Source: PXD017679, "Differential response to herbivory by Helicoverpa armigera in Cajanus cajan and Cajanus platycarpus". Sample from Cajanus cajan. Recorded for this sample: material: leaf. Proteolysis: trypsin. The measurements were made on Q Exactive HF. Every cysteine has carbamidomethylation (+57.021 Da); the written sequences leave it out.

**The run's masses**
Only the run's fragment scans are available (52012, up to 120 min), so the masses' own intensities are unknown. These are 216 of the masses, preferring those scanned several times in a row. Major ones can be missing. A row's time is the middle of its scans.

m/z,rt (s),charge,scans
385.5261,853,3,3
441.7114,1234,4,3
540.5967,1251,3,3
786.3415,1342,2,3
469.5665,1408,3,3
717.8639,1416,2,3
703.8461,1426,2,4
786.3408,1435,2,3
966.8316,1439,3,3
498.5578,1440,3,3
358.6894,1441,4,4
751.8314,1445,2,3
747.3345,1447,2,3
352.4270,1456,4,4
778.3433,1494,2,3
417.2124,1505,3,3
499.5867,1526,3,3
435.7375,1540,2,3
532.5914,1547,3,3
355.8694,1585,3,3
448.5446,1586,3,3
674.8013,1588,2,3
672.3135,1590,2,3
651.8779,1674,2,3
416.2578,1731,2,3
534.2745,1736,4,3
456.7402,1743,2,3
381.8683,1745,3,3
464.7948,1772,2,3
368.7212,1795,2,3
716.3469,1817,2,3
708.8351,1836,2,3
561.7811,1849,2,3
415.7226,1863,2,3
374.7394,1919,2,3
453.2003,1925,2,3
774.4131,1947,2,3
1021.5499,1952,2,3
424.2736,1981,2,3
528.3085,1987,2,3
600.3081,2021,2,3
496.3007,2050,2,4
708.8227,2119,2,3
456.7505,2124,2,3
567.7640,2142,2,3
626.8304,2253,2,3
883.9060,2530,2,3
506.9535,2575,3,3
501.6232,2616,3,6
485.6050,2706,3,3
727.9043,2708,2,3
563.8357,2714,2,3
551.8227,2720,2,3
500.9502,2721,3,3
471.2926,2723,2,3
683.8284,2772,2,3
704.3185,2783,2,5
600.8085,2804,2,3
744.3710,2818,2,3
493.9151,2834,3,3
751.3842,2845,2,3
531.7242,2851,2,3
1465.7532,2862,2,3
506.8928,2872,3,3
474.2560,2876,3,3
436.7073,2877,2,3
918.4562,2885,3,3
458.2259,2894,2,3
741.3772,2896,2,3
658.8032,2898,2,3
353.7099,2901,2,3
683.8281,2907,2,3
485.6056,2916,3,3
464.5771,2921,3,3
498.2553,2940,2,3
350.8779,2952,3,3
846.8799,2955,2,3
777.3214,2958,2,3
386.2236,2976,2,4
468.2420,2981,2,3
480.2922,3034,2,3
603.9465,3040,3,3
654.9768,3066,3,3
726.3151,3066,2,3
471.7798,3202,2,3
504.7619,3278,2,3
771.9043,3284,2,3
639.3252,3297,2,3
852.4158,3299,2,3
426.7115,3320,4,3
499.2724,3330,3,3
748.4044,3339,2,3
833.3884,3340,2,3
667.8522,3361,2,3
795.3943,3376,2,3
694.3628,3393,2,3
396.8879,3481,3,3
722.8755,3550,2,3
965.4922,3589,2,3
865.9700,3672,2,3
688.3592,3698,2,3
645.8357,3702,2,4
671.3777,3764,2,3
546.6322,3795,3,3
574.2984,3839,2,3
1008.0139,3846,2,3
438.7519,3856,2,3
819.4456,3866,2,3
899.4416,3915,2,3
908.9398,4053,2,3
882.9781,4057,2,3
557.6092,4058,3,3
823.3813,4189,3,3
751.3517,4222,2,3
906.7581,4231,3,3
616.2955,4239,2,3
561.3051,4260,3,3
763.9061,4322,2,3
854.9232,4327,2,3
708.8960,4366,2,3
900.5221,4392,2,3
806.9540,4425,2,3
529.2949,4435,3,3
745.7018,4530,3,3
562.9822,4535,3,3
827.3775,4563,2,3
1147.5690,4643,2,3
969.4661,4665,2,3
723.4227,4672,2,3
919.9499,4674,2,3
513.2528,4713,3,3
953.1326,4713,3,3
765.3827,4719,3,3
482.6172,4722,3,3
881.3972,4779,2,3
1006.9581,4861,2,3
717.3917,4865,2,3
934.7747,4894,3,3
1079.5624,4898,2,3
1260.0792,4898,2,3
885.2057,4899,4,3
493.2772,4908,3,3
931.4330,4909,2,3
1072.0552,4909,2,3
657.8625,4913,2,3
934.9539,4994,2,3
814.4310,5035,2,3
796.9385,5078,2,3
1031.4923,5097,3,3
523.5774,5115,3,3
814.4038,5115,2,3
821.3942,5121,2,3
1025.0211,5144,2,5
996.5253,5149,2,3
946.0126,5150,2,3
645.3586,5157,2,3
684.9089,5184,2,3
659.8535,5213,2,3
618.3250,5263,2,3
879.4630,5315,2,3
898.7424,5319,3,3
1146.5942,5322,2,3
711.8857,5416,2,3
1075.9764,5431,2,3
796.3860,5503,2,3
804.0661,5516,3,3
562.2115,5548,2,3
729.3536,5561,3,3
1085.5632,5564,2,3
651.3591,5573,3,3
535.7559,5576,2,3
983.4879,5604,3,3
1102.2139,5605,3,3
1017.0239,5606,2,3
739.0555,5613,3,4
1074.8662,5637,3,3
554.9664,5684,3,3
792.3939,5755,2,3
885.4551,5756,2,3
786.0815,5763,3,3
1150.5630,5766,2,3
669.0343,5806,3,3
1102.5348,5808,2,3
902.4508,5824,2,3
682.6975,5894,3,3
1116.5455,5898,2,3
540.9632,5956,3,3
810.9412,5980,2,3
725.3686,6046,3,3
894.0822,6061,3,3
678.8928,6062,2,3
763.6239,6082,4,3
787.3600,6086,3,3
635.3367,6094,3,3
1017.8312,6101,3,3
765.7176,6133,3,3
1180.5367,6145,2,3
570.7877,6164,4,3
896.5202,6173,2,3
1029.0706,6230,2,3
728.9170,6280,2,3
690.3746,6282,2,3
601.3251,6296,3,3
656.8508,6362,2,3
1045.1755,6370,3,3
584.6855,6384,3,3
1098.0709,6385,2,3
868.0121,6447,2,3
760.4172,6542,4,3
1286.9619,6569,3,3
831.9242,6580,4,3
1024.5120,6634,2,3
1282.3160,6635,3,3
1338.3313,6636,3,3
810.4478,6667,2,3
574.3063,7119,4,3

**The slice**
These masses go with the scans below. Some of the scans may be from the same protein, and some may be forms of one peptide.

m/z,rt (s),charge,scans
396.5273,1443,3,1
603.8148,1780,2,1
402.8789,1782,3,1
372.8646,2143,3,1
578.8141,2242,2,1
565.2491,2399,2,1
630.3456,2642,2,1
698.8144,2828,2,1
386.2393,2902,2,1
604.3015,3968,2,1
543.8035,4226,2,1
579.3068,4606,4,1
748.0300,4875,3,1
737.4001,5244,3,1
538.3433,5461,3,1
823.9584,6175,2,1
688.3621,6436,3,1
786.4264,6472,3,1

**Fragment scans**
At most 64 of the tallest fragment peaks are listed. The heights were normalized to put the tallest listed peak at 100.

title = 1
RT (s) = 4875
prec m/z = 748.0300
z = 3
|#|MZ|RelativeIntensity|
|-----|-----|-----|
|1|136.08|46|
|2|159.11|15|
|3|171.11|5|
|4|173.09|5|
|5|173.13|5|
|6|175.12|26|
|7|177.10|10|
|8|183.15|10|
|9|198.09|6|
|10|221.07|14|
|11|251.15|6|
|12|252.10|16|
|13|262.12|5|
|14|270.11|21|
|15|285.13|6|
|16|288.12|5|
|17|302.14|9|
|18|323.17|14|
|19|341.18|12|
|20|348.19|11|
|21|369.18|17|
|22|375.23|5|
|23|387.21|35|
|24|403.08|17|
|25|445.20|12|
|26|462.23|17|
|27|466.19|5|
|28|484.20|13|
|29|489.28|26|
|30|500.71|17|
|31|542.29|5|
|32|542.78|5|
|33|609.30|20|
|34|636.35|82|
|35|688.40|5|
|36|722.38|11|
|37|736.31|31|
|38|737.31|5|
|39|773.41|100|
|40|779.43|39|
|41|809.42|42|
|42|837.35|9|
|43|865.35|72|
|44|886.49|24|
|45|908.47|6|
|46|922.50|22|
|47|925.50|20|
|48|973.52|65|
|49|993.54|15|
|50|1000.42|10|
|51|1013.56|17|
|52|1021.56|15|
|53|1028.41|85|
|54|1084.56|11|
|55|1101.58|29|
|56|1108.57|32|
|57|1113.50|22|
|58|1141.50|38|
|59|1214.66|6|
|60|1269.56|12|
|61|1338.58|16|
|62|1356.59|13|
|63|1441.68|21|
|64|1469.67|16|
Explained peaks:
ion	m/z
y1 +R	175.12
y3 +SL	375.23
y4 +N	489.28
y5 +F	636.35
y6 +H	773.41
y6^2	387.21
y7 +L	886.49
y8 +S	973.52
y9 +Q	1101.58
y10 +L	1214.66
b6	736.31
b7 +E	865.35
b8 +Y	1028.41
b9 +L	1141.50
b10 +Q	1269.56
b11 +S	1356.59
b12 +L	1469.67
y9-NH3	1084.56
y9-H2O^2	542.29
y9-NH3^2	542.78
b11-H2O	1338.58
a2	177.10
a7	837.35
a8	1000.42
a9	1113.50
a12	1441.68
int. LH	251.15
int. FN	262.12
int. HF	285.13
immonium Y	136.08
Leading candidate: GFMREDEYLQSLHFNSLR - 99%
Source protein: sulfate adenylyltransferase (KK1_030113, A0A151S0C7)

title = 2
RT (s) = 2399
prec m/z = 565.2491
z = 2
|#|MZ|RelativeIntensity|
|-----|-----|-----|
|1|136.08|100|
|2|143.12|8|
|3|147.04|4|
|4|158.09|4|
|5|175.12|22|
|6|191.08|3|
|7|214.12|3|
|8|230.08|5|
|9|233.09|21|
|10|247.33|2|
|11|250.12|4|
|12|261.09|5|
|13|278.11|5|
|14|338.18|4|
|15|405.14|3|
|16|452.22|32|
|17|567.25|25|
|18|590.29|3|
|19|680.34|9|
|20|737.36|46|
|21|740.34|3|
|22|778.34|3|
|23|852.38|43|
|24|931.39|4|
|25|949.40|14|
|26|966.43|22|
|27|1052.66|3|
Explained peaks:
ion	m/z
y1 +R	175.12
y2 +Y	338.18
y3 +N	452.22
y4 +D	567.25
y5 +L	680.34
y6 +G	737.36
y7 +D	852.38
y8 +N	966.43
b2 +YN	278.11
y1-NH3	158.09
y8-NH3	949.40
b2-NH3	261.09
a2	250.12
int. ND	230.08
immonium Y	136.08
Leading candidate: YNDGLDNYR - 99%
Source protein: sulfate adenylyltransferase (KK1_030113, A0A151S0C7)

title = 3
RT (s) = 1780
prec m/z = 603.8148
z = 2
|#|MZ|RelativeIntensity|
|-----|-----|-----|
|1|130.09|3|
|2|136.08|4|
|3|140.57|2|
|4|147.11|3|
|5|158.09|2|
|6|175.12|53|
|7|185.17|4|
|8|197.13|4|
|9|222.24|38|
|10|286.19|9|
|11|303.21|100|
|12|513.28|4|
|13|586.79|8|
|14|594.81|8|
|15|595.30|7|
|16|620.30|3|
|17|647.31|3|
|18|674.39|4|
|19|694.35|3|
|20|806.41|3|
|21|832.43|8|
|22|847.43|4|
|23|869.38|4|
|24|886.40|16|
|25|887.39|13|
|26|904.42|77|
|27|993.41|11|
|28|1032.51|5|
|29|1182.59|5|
Explained peaks:
ion	m/z
y1 +R	175.12
y2 +K	303.21
y5 +EFD	694.35
b4	513.28
b7 +EFD	904.42
b8 +K	1032.51
y1-NH3	158.09
y2-NH3	286.19
b7-H2O	886.40
b7-NH3	887.39
prec-H2O^2	594.81
prec-NH3^2	595.30
Leading candidate: QLRDEFDKR - 90%
Source protein: sulfate adenylyltransferase (KK1_030113, A0A151S0C7)

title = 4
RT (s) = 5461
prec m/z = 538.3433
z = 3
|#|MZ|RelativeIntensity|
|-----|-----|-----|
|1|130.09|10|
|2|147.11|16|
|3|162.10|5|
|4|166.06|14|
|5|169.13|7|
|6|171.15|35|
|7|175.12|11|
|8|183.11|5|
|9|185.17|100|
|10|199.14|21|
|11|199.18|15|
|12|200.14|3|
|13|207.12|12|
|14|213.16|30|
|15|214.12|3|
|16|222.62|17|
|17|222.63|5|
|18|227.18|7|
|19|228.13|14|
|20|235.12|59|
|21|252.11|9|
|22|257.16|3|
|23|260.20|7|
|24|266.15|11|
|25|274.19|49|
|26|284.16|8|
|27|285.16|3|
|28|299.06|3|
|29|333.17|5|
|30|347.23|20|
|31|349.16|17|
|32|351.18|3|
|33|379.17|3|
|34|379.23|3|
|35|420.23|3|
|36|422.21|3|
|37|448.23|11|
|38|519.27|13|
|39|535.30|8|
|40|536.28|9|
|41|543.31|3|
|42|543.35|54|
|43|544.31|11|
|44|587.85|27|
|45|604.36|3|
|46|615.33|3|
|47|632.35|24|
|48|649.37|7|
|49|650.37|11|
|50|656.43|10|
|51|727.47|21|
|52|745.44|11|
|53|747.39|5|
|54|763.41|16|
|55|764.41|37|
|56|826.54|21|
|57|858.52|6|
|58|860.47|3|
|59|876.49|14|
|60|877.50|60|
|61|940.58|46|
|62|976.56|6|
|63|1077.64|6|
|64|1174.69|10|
Explained peaks:
ion	m/z
y1 +K	147.11
y2 +L	260.20
y3 +S	347.23
y5 +PV	543.35
y6 +L	656.43
y7 +A	727.47
y8 +V	826.54
y9 +N	940.58
y10 +H	1077.64
y11 +P	1174.69
y11^2	587.85
b2 +LV	213.16
y1-NH3	130.09
a2	185.17
int. PVS-H2O	266.15
int. PVS	284.16
int. NVA	285.16
int. PHN	349.16
int. HNV	351.18
int. HNVA	422.21
int. PHNV	448.23
int. PHNVA	519.27
int. PHNVAL	632.35
Leading candidate: LVILPHNVALPVSLK - 99%
Source protein: galactinol--sucrose galactosyltransferase (KK1_033506, A0A151RR02)
Further peaks fit a co-eluting peptide: VVINIFDVR (2+), giving y1 175.12, b2 199.14, y2 274.19, y4 536.28, y5 649.37, y6 763.41, y7 876.49

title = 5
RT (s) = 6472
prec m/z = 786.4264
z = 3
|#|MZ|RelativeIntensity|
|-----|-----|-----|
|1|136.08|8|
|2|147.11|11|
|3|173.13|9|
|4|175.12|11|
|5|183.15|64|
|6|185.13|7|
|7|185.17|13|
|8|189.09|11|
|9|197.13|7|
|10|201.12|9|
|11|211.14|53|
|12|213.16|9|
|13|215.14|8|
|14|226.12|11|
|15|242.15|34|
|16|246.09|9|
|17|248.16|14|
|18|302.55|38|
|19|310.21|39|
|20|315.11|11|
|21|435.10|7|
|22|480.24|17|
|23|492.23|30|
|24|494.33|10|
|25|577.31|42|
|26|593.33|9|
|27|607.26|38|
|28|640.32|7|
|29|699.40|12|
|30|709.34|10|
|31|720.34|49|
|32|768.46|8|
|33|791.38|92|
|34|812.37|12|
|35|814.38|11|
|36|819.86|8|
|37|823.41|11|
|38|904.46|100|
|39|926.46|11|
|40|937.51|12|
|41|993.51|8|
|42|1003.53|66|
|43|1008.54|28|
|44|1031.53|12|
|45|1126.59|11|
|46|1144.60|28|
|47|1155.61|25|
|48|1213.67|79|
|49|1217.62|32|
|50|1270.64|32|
Explained peaks:
ion	m/z
y1 +K	147.11
y2 +T	248.16
y4 +DE	492.23
y5 +D	607.26
y6 +I	720.34
y7 +A	791.38
y8 +L	904.46
y9 +V	1003.53
y11 +PI	1213.67
b7	699.40
b10 +NMS	1031.53
b11 +L	1144.60
b2-NH3	211.14
b11-H2O	1126.59
int. SL-CO	173.13
int. LA	185.13
int. IV-CO	185.17
int. SL	201.12
int. IV	213.16
int. NM	246.09
int. PIV	310.21
int. PIVLA	494.33
Leading candidate: VKD[Methyl]GSVVNMSLPIVLAIDDETK - 70%; alternatively VK[Methyl]DGSVVNMSLPIVLAIDDETK - 15%
Source protein: sulfate adenylyltransferase (KK1_030113, A0A151S0C7)

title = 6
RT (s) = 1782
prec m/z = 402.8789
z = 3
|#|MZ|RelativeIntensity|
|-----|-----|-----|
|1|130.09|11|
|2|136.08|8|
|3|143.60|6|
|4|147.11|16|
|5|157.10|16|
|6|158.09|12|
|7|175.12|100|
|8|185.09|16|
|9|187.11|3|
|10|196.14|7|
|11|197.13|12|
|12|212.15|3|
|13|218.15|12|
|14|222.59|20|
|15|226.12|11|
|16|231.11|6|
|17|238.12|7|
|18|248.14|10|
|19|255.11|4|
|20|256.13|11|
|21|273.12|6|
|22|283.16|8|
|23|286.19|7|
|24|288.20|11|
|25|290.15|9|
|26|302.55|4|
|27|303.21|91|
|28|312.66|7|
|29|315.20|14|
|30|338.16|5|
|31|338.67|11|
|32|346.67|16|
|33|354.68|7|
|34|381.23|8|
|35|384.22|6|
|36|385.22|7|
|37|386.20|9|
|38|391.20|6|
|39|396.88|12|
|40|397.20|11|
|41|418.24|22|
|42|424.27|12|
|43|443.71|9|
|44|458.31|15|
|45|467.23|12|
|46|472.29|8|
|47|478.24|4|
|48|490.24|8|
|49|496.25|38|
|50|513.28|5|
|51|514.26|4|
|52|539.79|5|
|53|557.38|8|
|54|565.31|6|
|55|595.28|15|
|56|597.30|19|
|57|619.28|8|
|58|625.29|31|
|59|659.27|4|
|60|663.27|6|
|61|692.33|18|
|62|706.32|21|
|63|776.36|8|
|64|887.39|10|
Same neutral mass as scan 3, at another charge and at about the same time. Shared peaks include scan 3's b4, y1 and y2.
Explained peaks:
ion	m/z
y1 +R	175.12
y2 +K	303.21
y3 +D	418.24
y4 +F	565.31
y4^2	283.16
y8^2	539.79
b4	513.28
y1-NH3	158.09
y2-NH3	286.19
y2-NH3^2	143.60
y5-H2O^2	338.67
b3-NH3	381.23
b4-NH3	496.25
b4-H2O^2	248.14
b5-NH3	625.29
b5-H2O^2	312.66
b7-NH3	887.39
b7-H2O^2	443.71
prec-H2O^3	396.88
prec-NH3^3	397.20
int. LRD	385.22
int. FDK	391.20
int. LRDE	514.26
Leading candidate: QLRDEFDKR - 99%
Source protein: sulfate adenylyltransferase (KK1_030113, A0A151S0C7)

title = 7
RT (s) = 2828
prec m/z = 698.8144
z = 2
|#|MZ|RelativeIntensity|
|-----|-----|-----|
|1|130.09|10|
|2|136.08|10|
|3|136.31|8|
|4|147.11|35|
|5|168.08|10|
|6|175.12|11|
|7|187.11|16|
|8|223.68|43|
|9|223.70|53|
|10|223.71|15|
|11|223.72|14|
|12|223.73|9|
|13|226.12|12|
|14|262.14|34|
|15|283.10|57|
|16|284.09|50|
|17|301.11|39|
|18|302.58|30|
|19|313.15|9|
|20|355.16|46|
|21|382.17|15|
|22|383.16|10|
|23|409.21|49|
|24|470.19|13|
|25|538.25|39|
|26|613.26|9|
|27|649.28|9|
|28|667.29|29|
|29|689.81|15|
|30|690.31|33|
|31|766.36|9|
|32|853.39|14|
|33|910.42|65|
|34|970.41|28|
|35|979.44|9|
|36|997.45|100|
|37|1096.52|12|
Explained peaks:
ion	m/z
y1 +K	147.11
y2 +D	262.14
y3 +F	409.21
y4 +E	538.25
y5 +E	667.29
y6 +V	766.36
y7 +S	853.39
y8 +G	910.42
y9 +S	997.45
y10 +V	1096.52
b3 +QGD	301.11
y1-NH3	130.09
y5-H2O	649.28
y9-H2O	979.44
b2-H2O	168.08
b3-H2O	283.10
b3-NH3	284.09
b4-H2O	382.17
b4-NH3	383.16
b5-NH3	470.19
b7-H2O	613.26
b10-H2O	970.41
prec-H2O^2	689.81
int. VS	187.11
Leading candidate: QGDVSGSVEEFDK - 99%
Source protein: Uncharacterized protein (KK1_007060, A0A151U4Y1)

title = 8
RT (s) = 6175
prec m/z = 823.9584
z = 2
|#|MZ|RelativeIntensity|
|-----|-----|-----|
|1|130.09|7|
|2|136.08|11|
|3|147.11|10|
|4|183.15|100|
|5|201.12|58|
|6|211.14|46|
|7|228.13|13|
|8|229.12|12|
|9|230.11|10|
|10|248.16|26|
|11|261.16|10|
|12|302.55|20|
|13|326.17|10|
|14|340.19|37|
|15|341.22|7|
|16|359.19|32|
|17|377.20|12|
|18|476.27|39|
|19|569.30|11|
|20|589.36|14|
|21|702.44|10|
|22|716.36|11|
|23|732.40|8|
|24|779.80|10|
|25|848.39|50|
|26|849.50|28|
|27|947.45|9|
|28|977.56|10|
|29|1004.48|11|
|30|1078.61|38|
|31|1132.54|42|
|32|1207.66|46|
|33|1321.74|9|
Explained peaks:
ion	m/z
y1 +K	147.11
y2 +T	248.16
y3 +E	377.20
y4 +V	476.27
y5 +L	589.36
y6 +L	702.44
y7 +F	849.50
y8 +Q	977.56
y9 +T	1078.61
y10 +E	1207.66
b2 +DI	229.12
b3 +P	326.17
y1-NH3	130.09
y3-H2O	359.19
a2	201.12
int. IP-CO	183.15
int. IP	211.14
int. TQ	230.11
int. FL	261.16
int. PLE	340.19
int. PLETQ	569.30
int. PLETQF	716.36
Leading candidate: DIPLETQFLLVETK as its M+1 isotope - 99%
Source protein: galactinol--sucrose galactosyltransferase (KK1_033506, A0A151RR02)

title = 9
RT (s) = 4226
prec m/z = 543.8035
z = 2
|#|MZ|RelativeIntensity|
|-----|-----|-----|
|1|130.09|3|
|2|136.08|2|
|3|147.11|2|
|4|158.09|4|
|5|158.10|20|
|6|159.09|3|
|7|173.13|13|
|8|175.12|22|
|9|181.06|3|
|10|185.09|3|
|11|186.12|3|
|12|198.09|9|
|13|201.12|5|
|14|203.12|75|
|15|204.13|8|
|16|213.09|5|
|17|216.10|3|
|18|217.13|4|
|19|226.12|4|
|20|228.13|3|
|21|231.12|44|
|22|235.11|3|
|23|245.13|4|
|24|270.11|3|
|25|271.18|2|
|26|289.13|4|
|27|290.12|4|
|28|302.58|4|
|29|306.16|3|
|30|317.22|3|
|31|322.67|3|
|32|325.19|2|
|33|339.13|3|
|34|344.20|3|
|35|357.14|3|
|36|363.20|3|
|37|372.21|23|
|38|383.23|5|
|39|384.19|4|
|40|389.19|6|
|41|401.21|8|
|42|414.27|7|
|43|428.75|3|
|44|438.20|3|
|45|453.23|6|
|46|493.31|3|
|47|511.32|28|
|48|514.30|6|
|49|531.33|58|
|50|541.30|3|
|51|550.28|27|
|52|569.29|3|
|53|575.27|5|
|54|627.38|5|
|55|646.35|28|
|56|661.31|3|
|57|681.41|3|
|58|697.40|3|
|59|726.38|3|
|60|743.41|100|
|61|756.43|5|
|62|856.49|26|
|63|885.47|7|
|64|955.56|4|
Explained peaks:
ion	m/z
y1 +R	175.12
y5	531.33
y6 +D	646.35
y7 +P	743.41
y7^2	372.21
y8 +L	856.49
y8^2	428.75
y9 +V	955.56
b2 +MV	231.12
b3 +L	344.20
y1-NH3	158.09
y2-NH3	271.18
y5-NH3	514.30
y7-NH3	726.38
y7-H2O^2	363.20
a2	203.12
int. PD-CO	185.09
int. PD	213.09
int. PDG	270.11
int. PDGS	357.14
int. PDGSVL	569.29
Leading candidate: MVLPDGSVLR - 99%
Source protein: galactinol--sucrose galactosyltransferase (KK1_033506, A0A151RR02)

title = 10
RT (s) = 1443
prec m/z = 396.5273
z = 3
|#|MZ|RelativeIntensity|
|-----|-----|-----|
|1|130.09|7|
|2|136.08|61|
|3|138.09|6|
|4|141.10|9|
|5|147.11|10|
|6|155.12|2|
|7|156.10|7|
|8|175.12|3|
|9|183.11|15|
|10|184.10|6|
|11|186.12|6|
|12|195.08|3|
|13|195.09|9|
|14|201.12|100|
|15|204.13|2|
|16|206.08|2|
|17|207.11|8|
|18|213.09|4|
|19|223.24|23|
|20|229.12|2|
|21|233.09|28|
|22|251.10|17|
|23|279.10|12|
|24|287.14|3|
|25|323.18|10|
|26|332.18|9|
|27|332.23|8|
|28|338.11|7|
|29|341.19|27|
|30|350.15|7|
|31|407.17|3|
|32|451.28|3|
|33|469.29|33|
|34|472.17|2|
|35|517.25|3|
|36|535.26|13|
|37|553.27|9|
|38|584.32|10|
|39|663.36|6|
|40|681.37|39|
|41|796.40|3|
Explained peaks:
ion	m/z
y1 +K	147.11
y3 +GK	332.23
y4 +H	469.29
y5 +D	584.32
y6 +P	681.37
y6^2	341.19
y7 +D	796.40
b2 +DL	229.12
y1-NH3	130.09
y4-H2O	451.28
y6-H2O	663.36
y6-H2O^2	332.18
a2	201.12
int. GK	186.12
int. HG	195.09
int. DP	213.09
int. YD-CO	251.10
int. YD	279.10
int. HGK	323.18
int. PDH	350.15
int. PDHG	407.17
int. PDHGK	535.26
immonium Y	136.08
Leading candidate: DLYDPDHGKK - 98%
Source protein: sulfate adenylyltransferase (KK1_030113, A0A151S0C7)

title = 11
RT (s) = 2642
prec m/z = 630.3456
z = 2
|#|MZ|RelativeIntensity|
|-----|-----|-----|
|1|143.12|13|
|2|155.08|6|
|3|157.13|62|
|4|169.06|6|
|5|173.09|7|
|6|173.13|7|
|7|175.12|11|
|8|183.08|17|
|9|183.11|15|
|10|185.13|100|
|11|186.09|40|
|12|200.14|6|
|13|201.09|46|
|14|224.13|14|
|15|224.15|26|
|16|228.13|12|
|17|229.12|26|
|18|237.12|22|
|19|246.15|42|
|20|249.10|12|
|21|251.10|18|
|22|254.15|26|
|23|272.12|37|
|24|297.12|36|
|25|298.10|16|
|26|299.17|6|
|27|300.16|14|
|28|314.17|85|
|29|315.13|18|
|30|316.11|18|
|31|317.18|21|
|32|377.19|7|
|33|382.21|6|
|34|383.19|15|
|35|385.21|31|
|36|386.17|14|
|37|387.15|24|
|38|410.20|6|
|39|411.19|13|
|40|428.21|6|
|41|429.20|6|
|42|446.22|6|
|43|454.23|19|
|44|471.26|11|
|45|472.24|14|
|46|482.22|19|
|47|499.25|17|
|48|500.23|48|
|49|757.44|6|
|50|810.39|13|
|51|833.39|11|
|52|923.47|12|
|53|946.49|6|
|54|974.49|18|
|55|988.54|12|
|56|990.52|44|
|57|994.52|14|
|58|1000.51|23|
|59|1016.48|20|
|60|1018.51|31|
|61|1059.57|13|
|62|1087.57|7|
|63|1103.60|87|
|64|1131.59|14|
Explained peaks: nothing assigned
Leading candidate: unidentified

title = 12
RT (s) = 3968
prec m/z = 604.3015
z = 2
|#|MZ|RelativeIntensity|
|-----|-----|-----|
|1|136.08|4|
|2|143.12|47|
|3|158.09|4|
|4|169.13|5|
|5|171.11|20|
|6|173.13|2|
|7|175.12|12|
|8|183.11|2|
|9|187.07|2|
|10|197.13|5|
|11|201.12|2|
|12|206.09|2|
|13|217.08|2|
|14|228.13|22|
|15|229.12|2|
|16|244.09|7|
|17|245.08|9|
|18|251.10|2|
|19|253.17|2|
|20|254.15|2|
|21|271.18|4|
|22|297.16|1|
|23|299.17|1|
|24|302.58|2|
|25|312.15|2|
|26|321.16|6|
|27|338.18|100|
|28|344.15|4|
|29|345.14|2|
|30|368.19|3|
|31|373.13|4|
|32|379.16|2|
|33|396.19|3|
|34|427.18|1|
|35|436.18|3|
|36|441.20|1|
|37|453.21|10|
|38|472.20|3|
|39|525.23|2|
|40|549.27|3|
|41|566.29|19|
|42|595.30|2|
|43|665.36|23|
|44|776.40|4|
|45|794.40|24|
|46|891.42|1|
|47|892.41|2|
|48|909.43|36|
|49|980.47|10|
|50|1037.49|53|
Explained peaks:
ion	m/z
y1 +R	175.12
y2 +Y	338.18
y3 +D	453.21
y4 +L	566.29
y5 +V	665.36
y6 +E	794.40
y7 +D	909.43
y8 +A	980.47
y9 +G	1037.49
b2 +GL	171.11
b3 +G	228.13
b4 +A	299.17
y1-NH3	158.09
y2-NH3	321.16
y3-NH3	436.18
y4-NH3	549.27
y6-H2O	776.40
y7-H2O	891.42
y7-NH3	892.41
b5-H2O	396.19
b6-H2O	525.23
a2	143.12
a4	271.18
prec-H2O^2	595.30
int. AD	187.07
int. EV-CO	201.12
int. DE-CO	217.08
int. EV	229.12
int. GAD	244.09
int. DE	245.08
int. DEV	344.15
int. GADE	373.13
immonium Y	136.08
Leading candidate: GLGADEVLDYR - 99%
Source protein: Enoyl reductase (ER) domain-containing protein (KK1_022434, A0A151TP21)

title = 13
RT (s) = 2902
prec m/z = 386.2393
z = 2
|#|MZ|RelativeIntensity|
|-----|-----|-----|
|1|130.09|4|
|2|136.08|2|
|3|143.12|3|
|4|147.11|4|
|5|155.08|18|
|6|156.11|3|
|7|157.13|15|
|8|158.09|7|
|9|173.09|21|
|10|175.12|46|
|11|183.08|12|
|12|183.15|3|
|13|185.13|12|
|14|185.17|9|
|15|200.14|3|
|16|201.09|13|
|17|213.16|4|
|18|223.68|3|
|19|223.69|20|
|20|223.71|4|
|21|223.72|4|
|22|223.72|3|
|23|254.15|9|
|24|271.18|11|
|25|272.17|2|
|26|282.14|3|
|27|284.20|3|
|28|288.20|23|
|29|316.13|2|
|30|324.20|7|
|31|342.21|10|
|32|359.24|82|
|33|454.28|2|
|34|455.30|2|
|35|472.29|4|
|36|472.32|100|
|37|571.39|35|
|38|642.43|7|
Explained peaks:
ion	m/z
y1 +R	175.12
y2 +I	288.20
y3 +A	359.24
y4 +L	472.32
y5 +V	571.39
y6 +A	642.43
b2 +EA	201.09
y1-NH3	158.09
y2-NH3	271.18
y3-NH3	342.21
y4-NH3	455.30
b2-H2O	183.08
b3-H2O	282.14
a2	173.09
int. LA-CO	157.13
int. LA	185.13
int. VL-CO	185.17
int. VL	213.16
int. AVL	284.20
Leading candidate: EAVLAIR - 99%
Source protein: Uncharacterized protein (KK1_007060, A0A151U4Y1)

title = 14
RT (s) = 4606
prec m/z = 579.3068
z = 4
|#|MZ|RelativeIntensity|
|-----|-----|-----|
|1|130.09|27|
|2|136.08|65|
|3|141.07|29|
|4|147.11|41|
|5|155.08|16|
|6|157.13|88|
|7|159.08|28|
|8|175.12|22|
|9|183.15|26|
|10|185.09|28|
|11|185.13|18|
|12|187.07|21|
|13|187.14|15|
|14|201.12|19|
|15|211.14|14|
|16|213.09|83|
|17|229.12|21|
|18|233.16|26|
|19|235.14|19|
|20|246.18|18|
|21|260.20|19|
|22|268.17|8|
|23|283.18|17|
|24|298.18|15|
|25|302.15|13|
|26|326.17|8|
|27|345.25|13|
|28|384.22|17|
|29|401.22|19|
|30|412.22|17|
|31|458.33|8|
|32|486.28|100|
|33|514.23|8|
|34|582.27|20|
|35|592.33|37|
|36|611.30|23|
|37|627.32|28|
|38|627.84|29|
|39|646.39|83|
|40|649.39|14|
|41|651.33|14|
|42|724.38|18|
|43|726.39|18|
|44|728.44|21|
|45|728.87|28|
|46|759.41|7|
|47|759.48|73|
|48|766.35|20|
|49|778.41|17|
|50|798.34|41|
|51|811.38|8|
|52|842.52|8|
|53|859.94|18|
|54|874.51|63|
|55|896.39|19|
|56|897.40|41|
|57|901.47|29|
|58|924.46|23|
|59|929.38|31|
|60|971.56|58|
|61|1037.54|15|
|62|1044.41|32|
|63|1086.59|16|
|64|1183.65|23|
Explained peaks:
ion	m/z
y1 +K	147.11
y2 +L	260.20
y5 +FE[Methyl]V	649.39
y7 +HD	901.47
y9 +GK	1086.59
y10 +P	1183.65
y10^2	592.33
y11^2 +A	627.84
y13^2 +SD	728.87
y14^2 +V	778.41
y15^2 +Y	859.94
b2 +AI	185.13
b8	759.41
y1-NH3	130.09
a2	157.13
int. GPL	268.17
int. PGK	283.18
immonium Y	136.08
Leading candidate: AISGGPLYVSDAPGKHDFE[Methyl]VLK - 75%; alternatively AISGGPLYVSDAPGKHD[Methyl]FEVLK - 10%
Source protein: galactinol--sucrose galactosyltransferase (KK1_033506, A0A151RR02)

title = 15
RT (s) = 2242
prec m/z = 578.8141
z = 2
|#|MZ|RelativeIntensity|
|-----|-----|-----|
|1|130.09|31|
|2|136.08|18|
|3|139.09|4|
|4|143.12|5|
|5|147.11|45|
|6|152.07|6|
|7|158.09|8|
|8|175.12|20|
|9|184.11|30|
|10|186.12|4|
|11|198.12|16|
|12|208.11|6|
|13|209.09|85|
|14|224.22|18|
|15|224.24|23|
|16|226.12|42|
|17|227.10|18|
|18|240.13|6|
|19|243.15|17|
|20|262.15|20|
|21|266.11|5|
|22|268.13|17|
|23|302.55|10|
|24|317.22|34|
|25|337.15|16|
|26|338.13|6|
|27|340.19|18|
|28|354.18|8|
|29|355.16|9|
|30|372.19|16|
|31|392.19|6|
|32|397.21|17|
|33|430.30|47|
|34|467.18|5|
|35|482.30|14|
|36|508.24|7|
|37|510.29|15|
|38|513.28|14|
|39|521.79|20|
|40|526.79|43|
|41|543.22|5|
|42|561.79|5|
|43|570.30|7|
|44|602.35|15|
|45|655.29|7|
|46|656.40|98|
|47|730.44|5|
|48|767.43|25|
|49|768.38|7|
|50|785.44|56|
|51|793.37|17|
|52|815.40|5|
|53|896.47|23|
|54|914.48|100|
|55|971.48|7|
Explained peaks:
ion	m/z
y1 +K	147.11
y3 +GI	317.22
y4 +L	430.30
y6 +PE	656.40
y7 +E	785.44
y8 +E	914.48
y9^2 +K	521.79
b2 +NK	243.15
b3 +E	372.19
y1-NH3	130.09
y7-H2O	767.43
y8-H2O	896.47
y9-NH3^2	513.28
b2-NH3	226.12
b3-H2O	354.18
b3-NH3	355.16
prec-NH3^2	570.30
int. EP-H2O	209.09
int. EP	227.10
int. PEL	340.19
int. PELG	397.21
int. PELGI	510.29
Leading candidate: NKEEPELGIK - 99%
Source protein: galactinol--sucrose galactosyltransferase (KK1_033506, A0A151RR02)

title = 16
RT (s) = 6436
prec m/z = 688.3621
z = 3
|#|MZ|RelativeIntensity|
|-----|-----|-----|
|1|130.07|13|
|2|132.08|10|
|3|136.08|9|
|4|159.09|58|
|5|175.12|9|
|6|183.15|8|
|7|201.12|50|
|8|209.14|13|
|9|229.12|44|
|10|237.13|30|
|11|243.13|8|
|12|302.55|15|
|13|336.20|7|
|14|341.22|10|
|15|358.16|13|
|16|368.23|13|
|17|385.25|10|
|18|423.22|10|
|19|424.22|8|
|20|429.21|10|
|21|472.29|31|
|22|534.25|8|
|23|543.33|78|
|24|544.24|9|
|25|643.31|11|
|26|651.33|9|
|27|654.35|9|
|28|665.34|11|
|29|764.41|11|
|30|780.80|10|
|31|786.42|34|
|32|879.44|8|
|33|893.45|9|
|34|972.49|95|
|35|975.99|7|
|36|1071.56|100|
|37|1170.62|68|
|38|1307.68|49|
Explained peaks:
ion	m/z
y1 +R	175.12
y3 +PL	385.25
y4 +S	472.29
y5 +A	543.33
y7 +GW	786.42
y9 +GE	972.49
y10 +V	1071.56
y11 +V	1170.62
y12 +H	1307.68
y12^2	654.35
b2 +ID	229.12
b7	893.45
y3-NH3	368.23
b16-H2O^2	879.44
a2	201.12
int. VH-CO	209.14
int. VH	237.13
int. LE	243.13
int. VHV	336.20
int. DLE	358.16
int. WVH	423.22
int. LEW	429.21
int. DLEW	544.24
immonium W	159.09
Leading candidate: IDLEWVHVVGEGWASPLR - 99%
Source protein: sulfate adenylyltransferase (KK1_030113, A0A151S0C7)

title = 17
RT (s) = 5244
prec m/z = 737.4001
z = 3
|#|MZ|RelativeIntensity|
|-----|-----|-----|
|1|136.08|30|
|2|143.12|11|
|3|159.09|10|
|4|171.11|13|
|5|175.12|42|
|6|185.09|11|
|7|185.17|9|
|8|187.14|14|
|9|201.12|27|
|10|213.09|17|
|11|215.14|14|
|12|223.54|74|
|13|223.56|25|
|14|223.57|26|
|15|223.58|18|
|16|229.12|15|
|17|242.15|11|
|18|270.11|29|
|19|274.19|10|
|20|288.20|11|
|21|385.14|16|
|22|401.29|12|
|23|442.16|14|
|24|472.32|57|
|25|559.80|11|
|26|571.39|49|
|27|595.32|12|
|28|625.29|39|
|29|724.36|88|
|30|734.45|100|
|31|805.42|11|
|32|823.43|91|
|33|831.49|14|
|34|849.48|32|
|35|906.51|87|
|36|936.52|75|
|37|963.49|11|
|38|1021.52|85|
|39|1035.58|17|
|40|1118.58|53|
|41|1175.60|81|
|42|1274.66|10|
Explained peaks:
ion	m/z
y1 +R	175.12
y2 +L	288.20
y3 +I	401.29
y4 +A	472.32
y5 +V	571.39
y6 +Y	734.45
y7 +D	849.48
y8 +G	906.51
y9 +D	1021.52
y10 +P	1118.58
y10^2	559.80
y11 +G	1175.60
y12 +V	1274.66
b2 +VE	229.12
b6	625.29
b7 +V	724.36
b8 +V	823.43
b9 +L	936.52
b10 +V	1035.58
b8-H2O	805.42
a2	201.12
int. VA-CO	143.12
int. VA	171.11
int. PD-CO	185.09
int. PD	213.09
int. GPD	270.11
int. PDGD	385.14
immonium Y	136.08
Leading candidate: VESATHVVLVGPDGDYVAILR - 99%
Source protein: sulfate adenylyltransferase (KK1_030113, A0A151S0C7)

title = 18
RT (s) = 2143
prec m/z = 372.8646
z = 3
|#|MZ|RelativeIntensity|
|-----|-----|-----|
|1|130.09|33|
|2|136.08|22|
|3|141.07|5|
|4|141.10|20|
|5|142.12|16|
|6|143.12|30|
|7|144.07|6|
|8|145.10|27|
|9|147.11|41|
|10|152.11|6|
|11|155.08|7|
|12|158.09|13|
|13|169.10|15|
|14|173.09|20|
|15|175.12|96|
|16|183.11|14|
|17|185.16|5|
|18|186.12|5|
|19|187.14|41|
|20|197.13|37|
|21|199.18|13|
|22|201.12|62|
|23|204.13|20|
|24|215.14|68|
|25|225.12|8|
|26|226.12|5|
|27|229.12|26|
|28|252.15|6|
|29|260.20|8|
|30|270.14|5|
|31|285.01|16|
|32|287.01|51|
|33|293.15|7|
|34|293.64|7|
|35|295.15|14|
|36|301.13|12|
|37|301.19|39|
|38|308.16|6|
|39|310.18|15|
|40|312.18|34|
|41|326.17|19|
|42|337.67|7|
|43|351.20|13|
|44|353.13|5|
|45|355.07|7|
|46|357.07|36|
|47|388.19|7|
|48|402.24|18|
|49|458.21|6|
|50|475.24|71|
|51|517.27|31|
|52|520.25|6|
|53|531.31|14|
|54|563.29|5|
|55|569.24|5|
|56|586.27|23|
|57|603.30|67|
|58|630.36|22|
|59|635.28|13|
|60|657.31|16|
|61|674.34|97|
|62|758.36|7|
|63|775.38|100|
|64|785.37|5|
Explained peaks:
ion	m/z
y1 +R	175.12
y2 +H	312.18
y3 +Y	475.24
y4 +Q	603.30
y5 +A	674.34
y5^2	337.67
y6 +T	775.38
y6^2	388.19
b2 +VE	229.12
y1-NH3	158.09
y2-NH3	295.15
y3-NH3	458.21
y4-NH3	586.27
y4-NH3^2	293.64
y5-NH3	657.31
y6-NH3	758.36
a2	201.12
int. TA-CO	145.10
int. TA-H2O	155.08
int. TA	173.09
int. LT-CO	187.14
int. LT-H2O	197.13
int. LT	215.14
int. YH	301.13
immonium Y	136.08
Leading candidate: VELTAQYHR - 99%
Source protein: galactinol--sucrose galactosyltransferase (KK1_033506, A0A151RR02)

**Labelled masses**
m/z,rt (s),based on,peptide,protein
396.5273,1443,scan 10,DLYDPDHGKK,sulfate adenylyltransferase (A0A151S0C7)
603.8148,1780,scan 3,QLRDEFDKR,sulfate adenylyltransferase (A0A151S0C7)
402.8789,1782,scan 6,QLRDEFDKR,sulfate adenylyltransferase (A0A151S0C7)
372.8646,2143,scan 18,VELTAQYHR,galactinol--sucrose galactosyltransferase (A0A151RR02)
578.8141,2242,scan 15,NKEEPELGIK,galactinol--sucrose galactosyltransferase (A0A151RR02)
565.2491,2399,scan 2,YNDGLDNYR,sulfate adenylyltransferase (A0A151S0C7)
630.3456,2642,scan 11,unlabelled,-
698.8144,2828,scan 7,QGDVSGSVEEFDK,Uncharacterized protein (A0A151U4Y1)
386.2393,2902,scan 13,EAVLAIR,Uncharacterized protein (A0A151U4Y1)
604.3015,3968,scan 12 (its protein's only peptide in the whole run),GLGADEVLDYR,Enoyl reductase (ER) domain-containing protein (A0A151TP21) (rests on one peptide)
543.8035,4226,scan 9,MVLPDGSVLR,galactinol--sucrose galactosyltransferase (A0A151RR02)
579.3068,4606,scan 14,AISGGPLYVSDAPGKHDFE[Methyl]VLK (site uncertain),galactinol--sucrose galactosyltransferase (A0A151RR02)
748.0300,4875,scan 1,GFMREDEYLQSLHFNSLR,sulfate adenylyltransferase (A0A151S0C7)
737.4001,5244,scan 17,VESATHVVLVGPDGDYVAILR,sulfate adenylyltransferase (A0A151S0C7)
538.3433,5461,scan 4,LVILPHNVALPVSLK,galactinol--sucrose galactosyltransferase (A0A151RR02)
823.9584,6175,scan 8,DIPLETQFLLVETK as its M+1 isotope,galactinol--sucrose galactosyltransferase (A0A151RR02)
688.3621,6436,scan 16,IDLEWVHVVGEGWASPLR,sulfate adenylyltransferase (A0A151S0C7)
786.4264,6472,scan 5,VKD[Methyl]GSVVNMSLPIVLAIDDETK (site uncertain),sulfate adenylyltransferase (A0A151S0C7)

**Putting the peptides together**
- Scans 1, 2, 3, 5, 6, 10, 16 and 17: 7 peptides of sulfate adenylyltransferase (KK1_030113, A0A151S0C7). These scans cover residues 110-167, 170-190, 241-249, 254-262 and 387-396 of its 487 residues.
- Scans 4, 8, 9, 14, 15 and 18: 6 peptides of galactinol--sucrose galactosyltransferase (KK1_033506, A0A151RR02). These scans cover residues 84-97, 273-282, 396-404, 493-514, 516-525 and 623-637 of its 751 residues.
- Scans 7 and 13: 2 peptides of Uncharacterized protein (KK1_007060, A0A151U4Y1). These scans cover residues 66-72 and 80-92 of its 251 residues.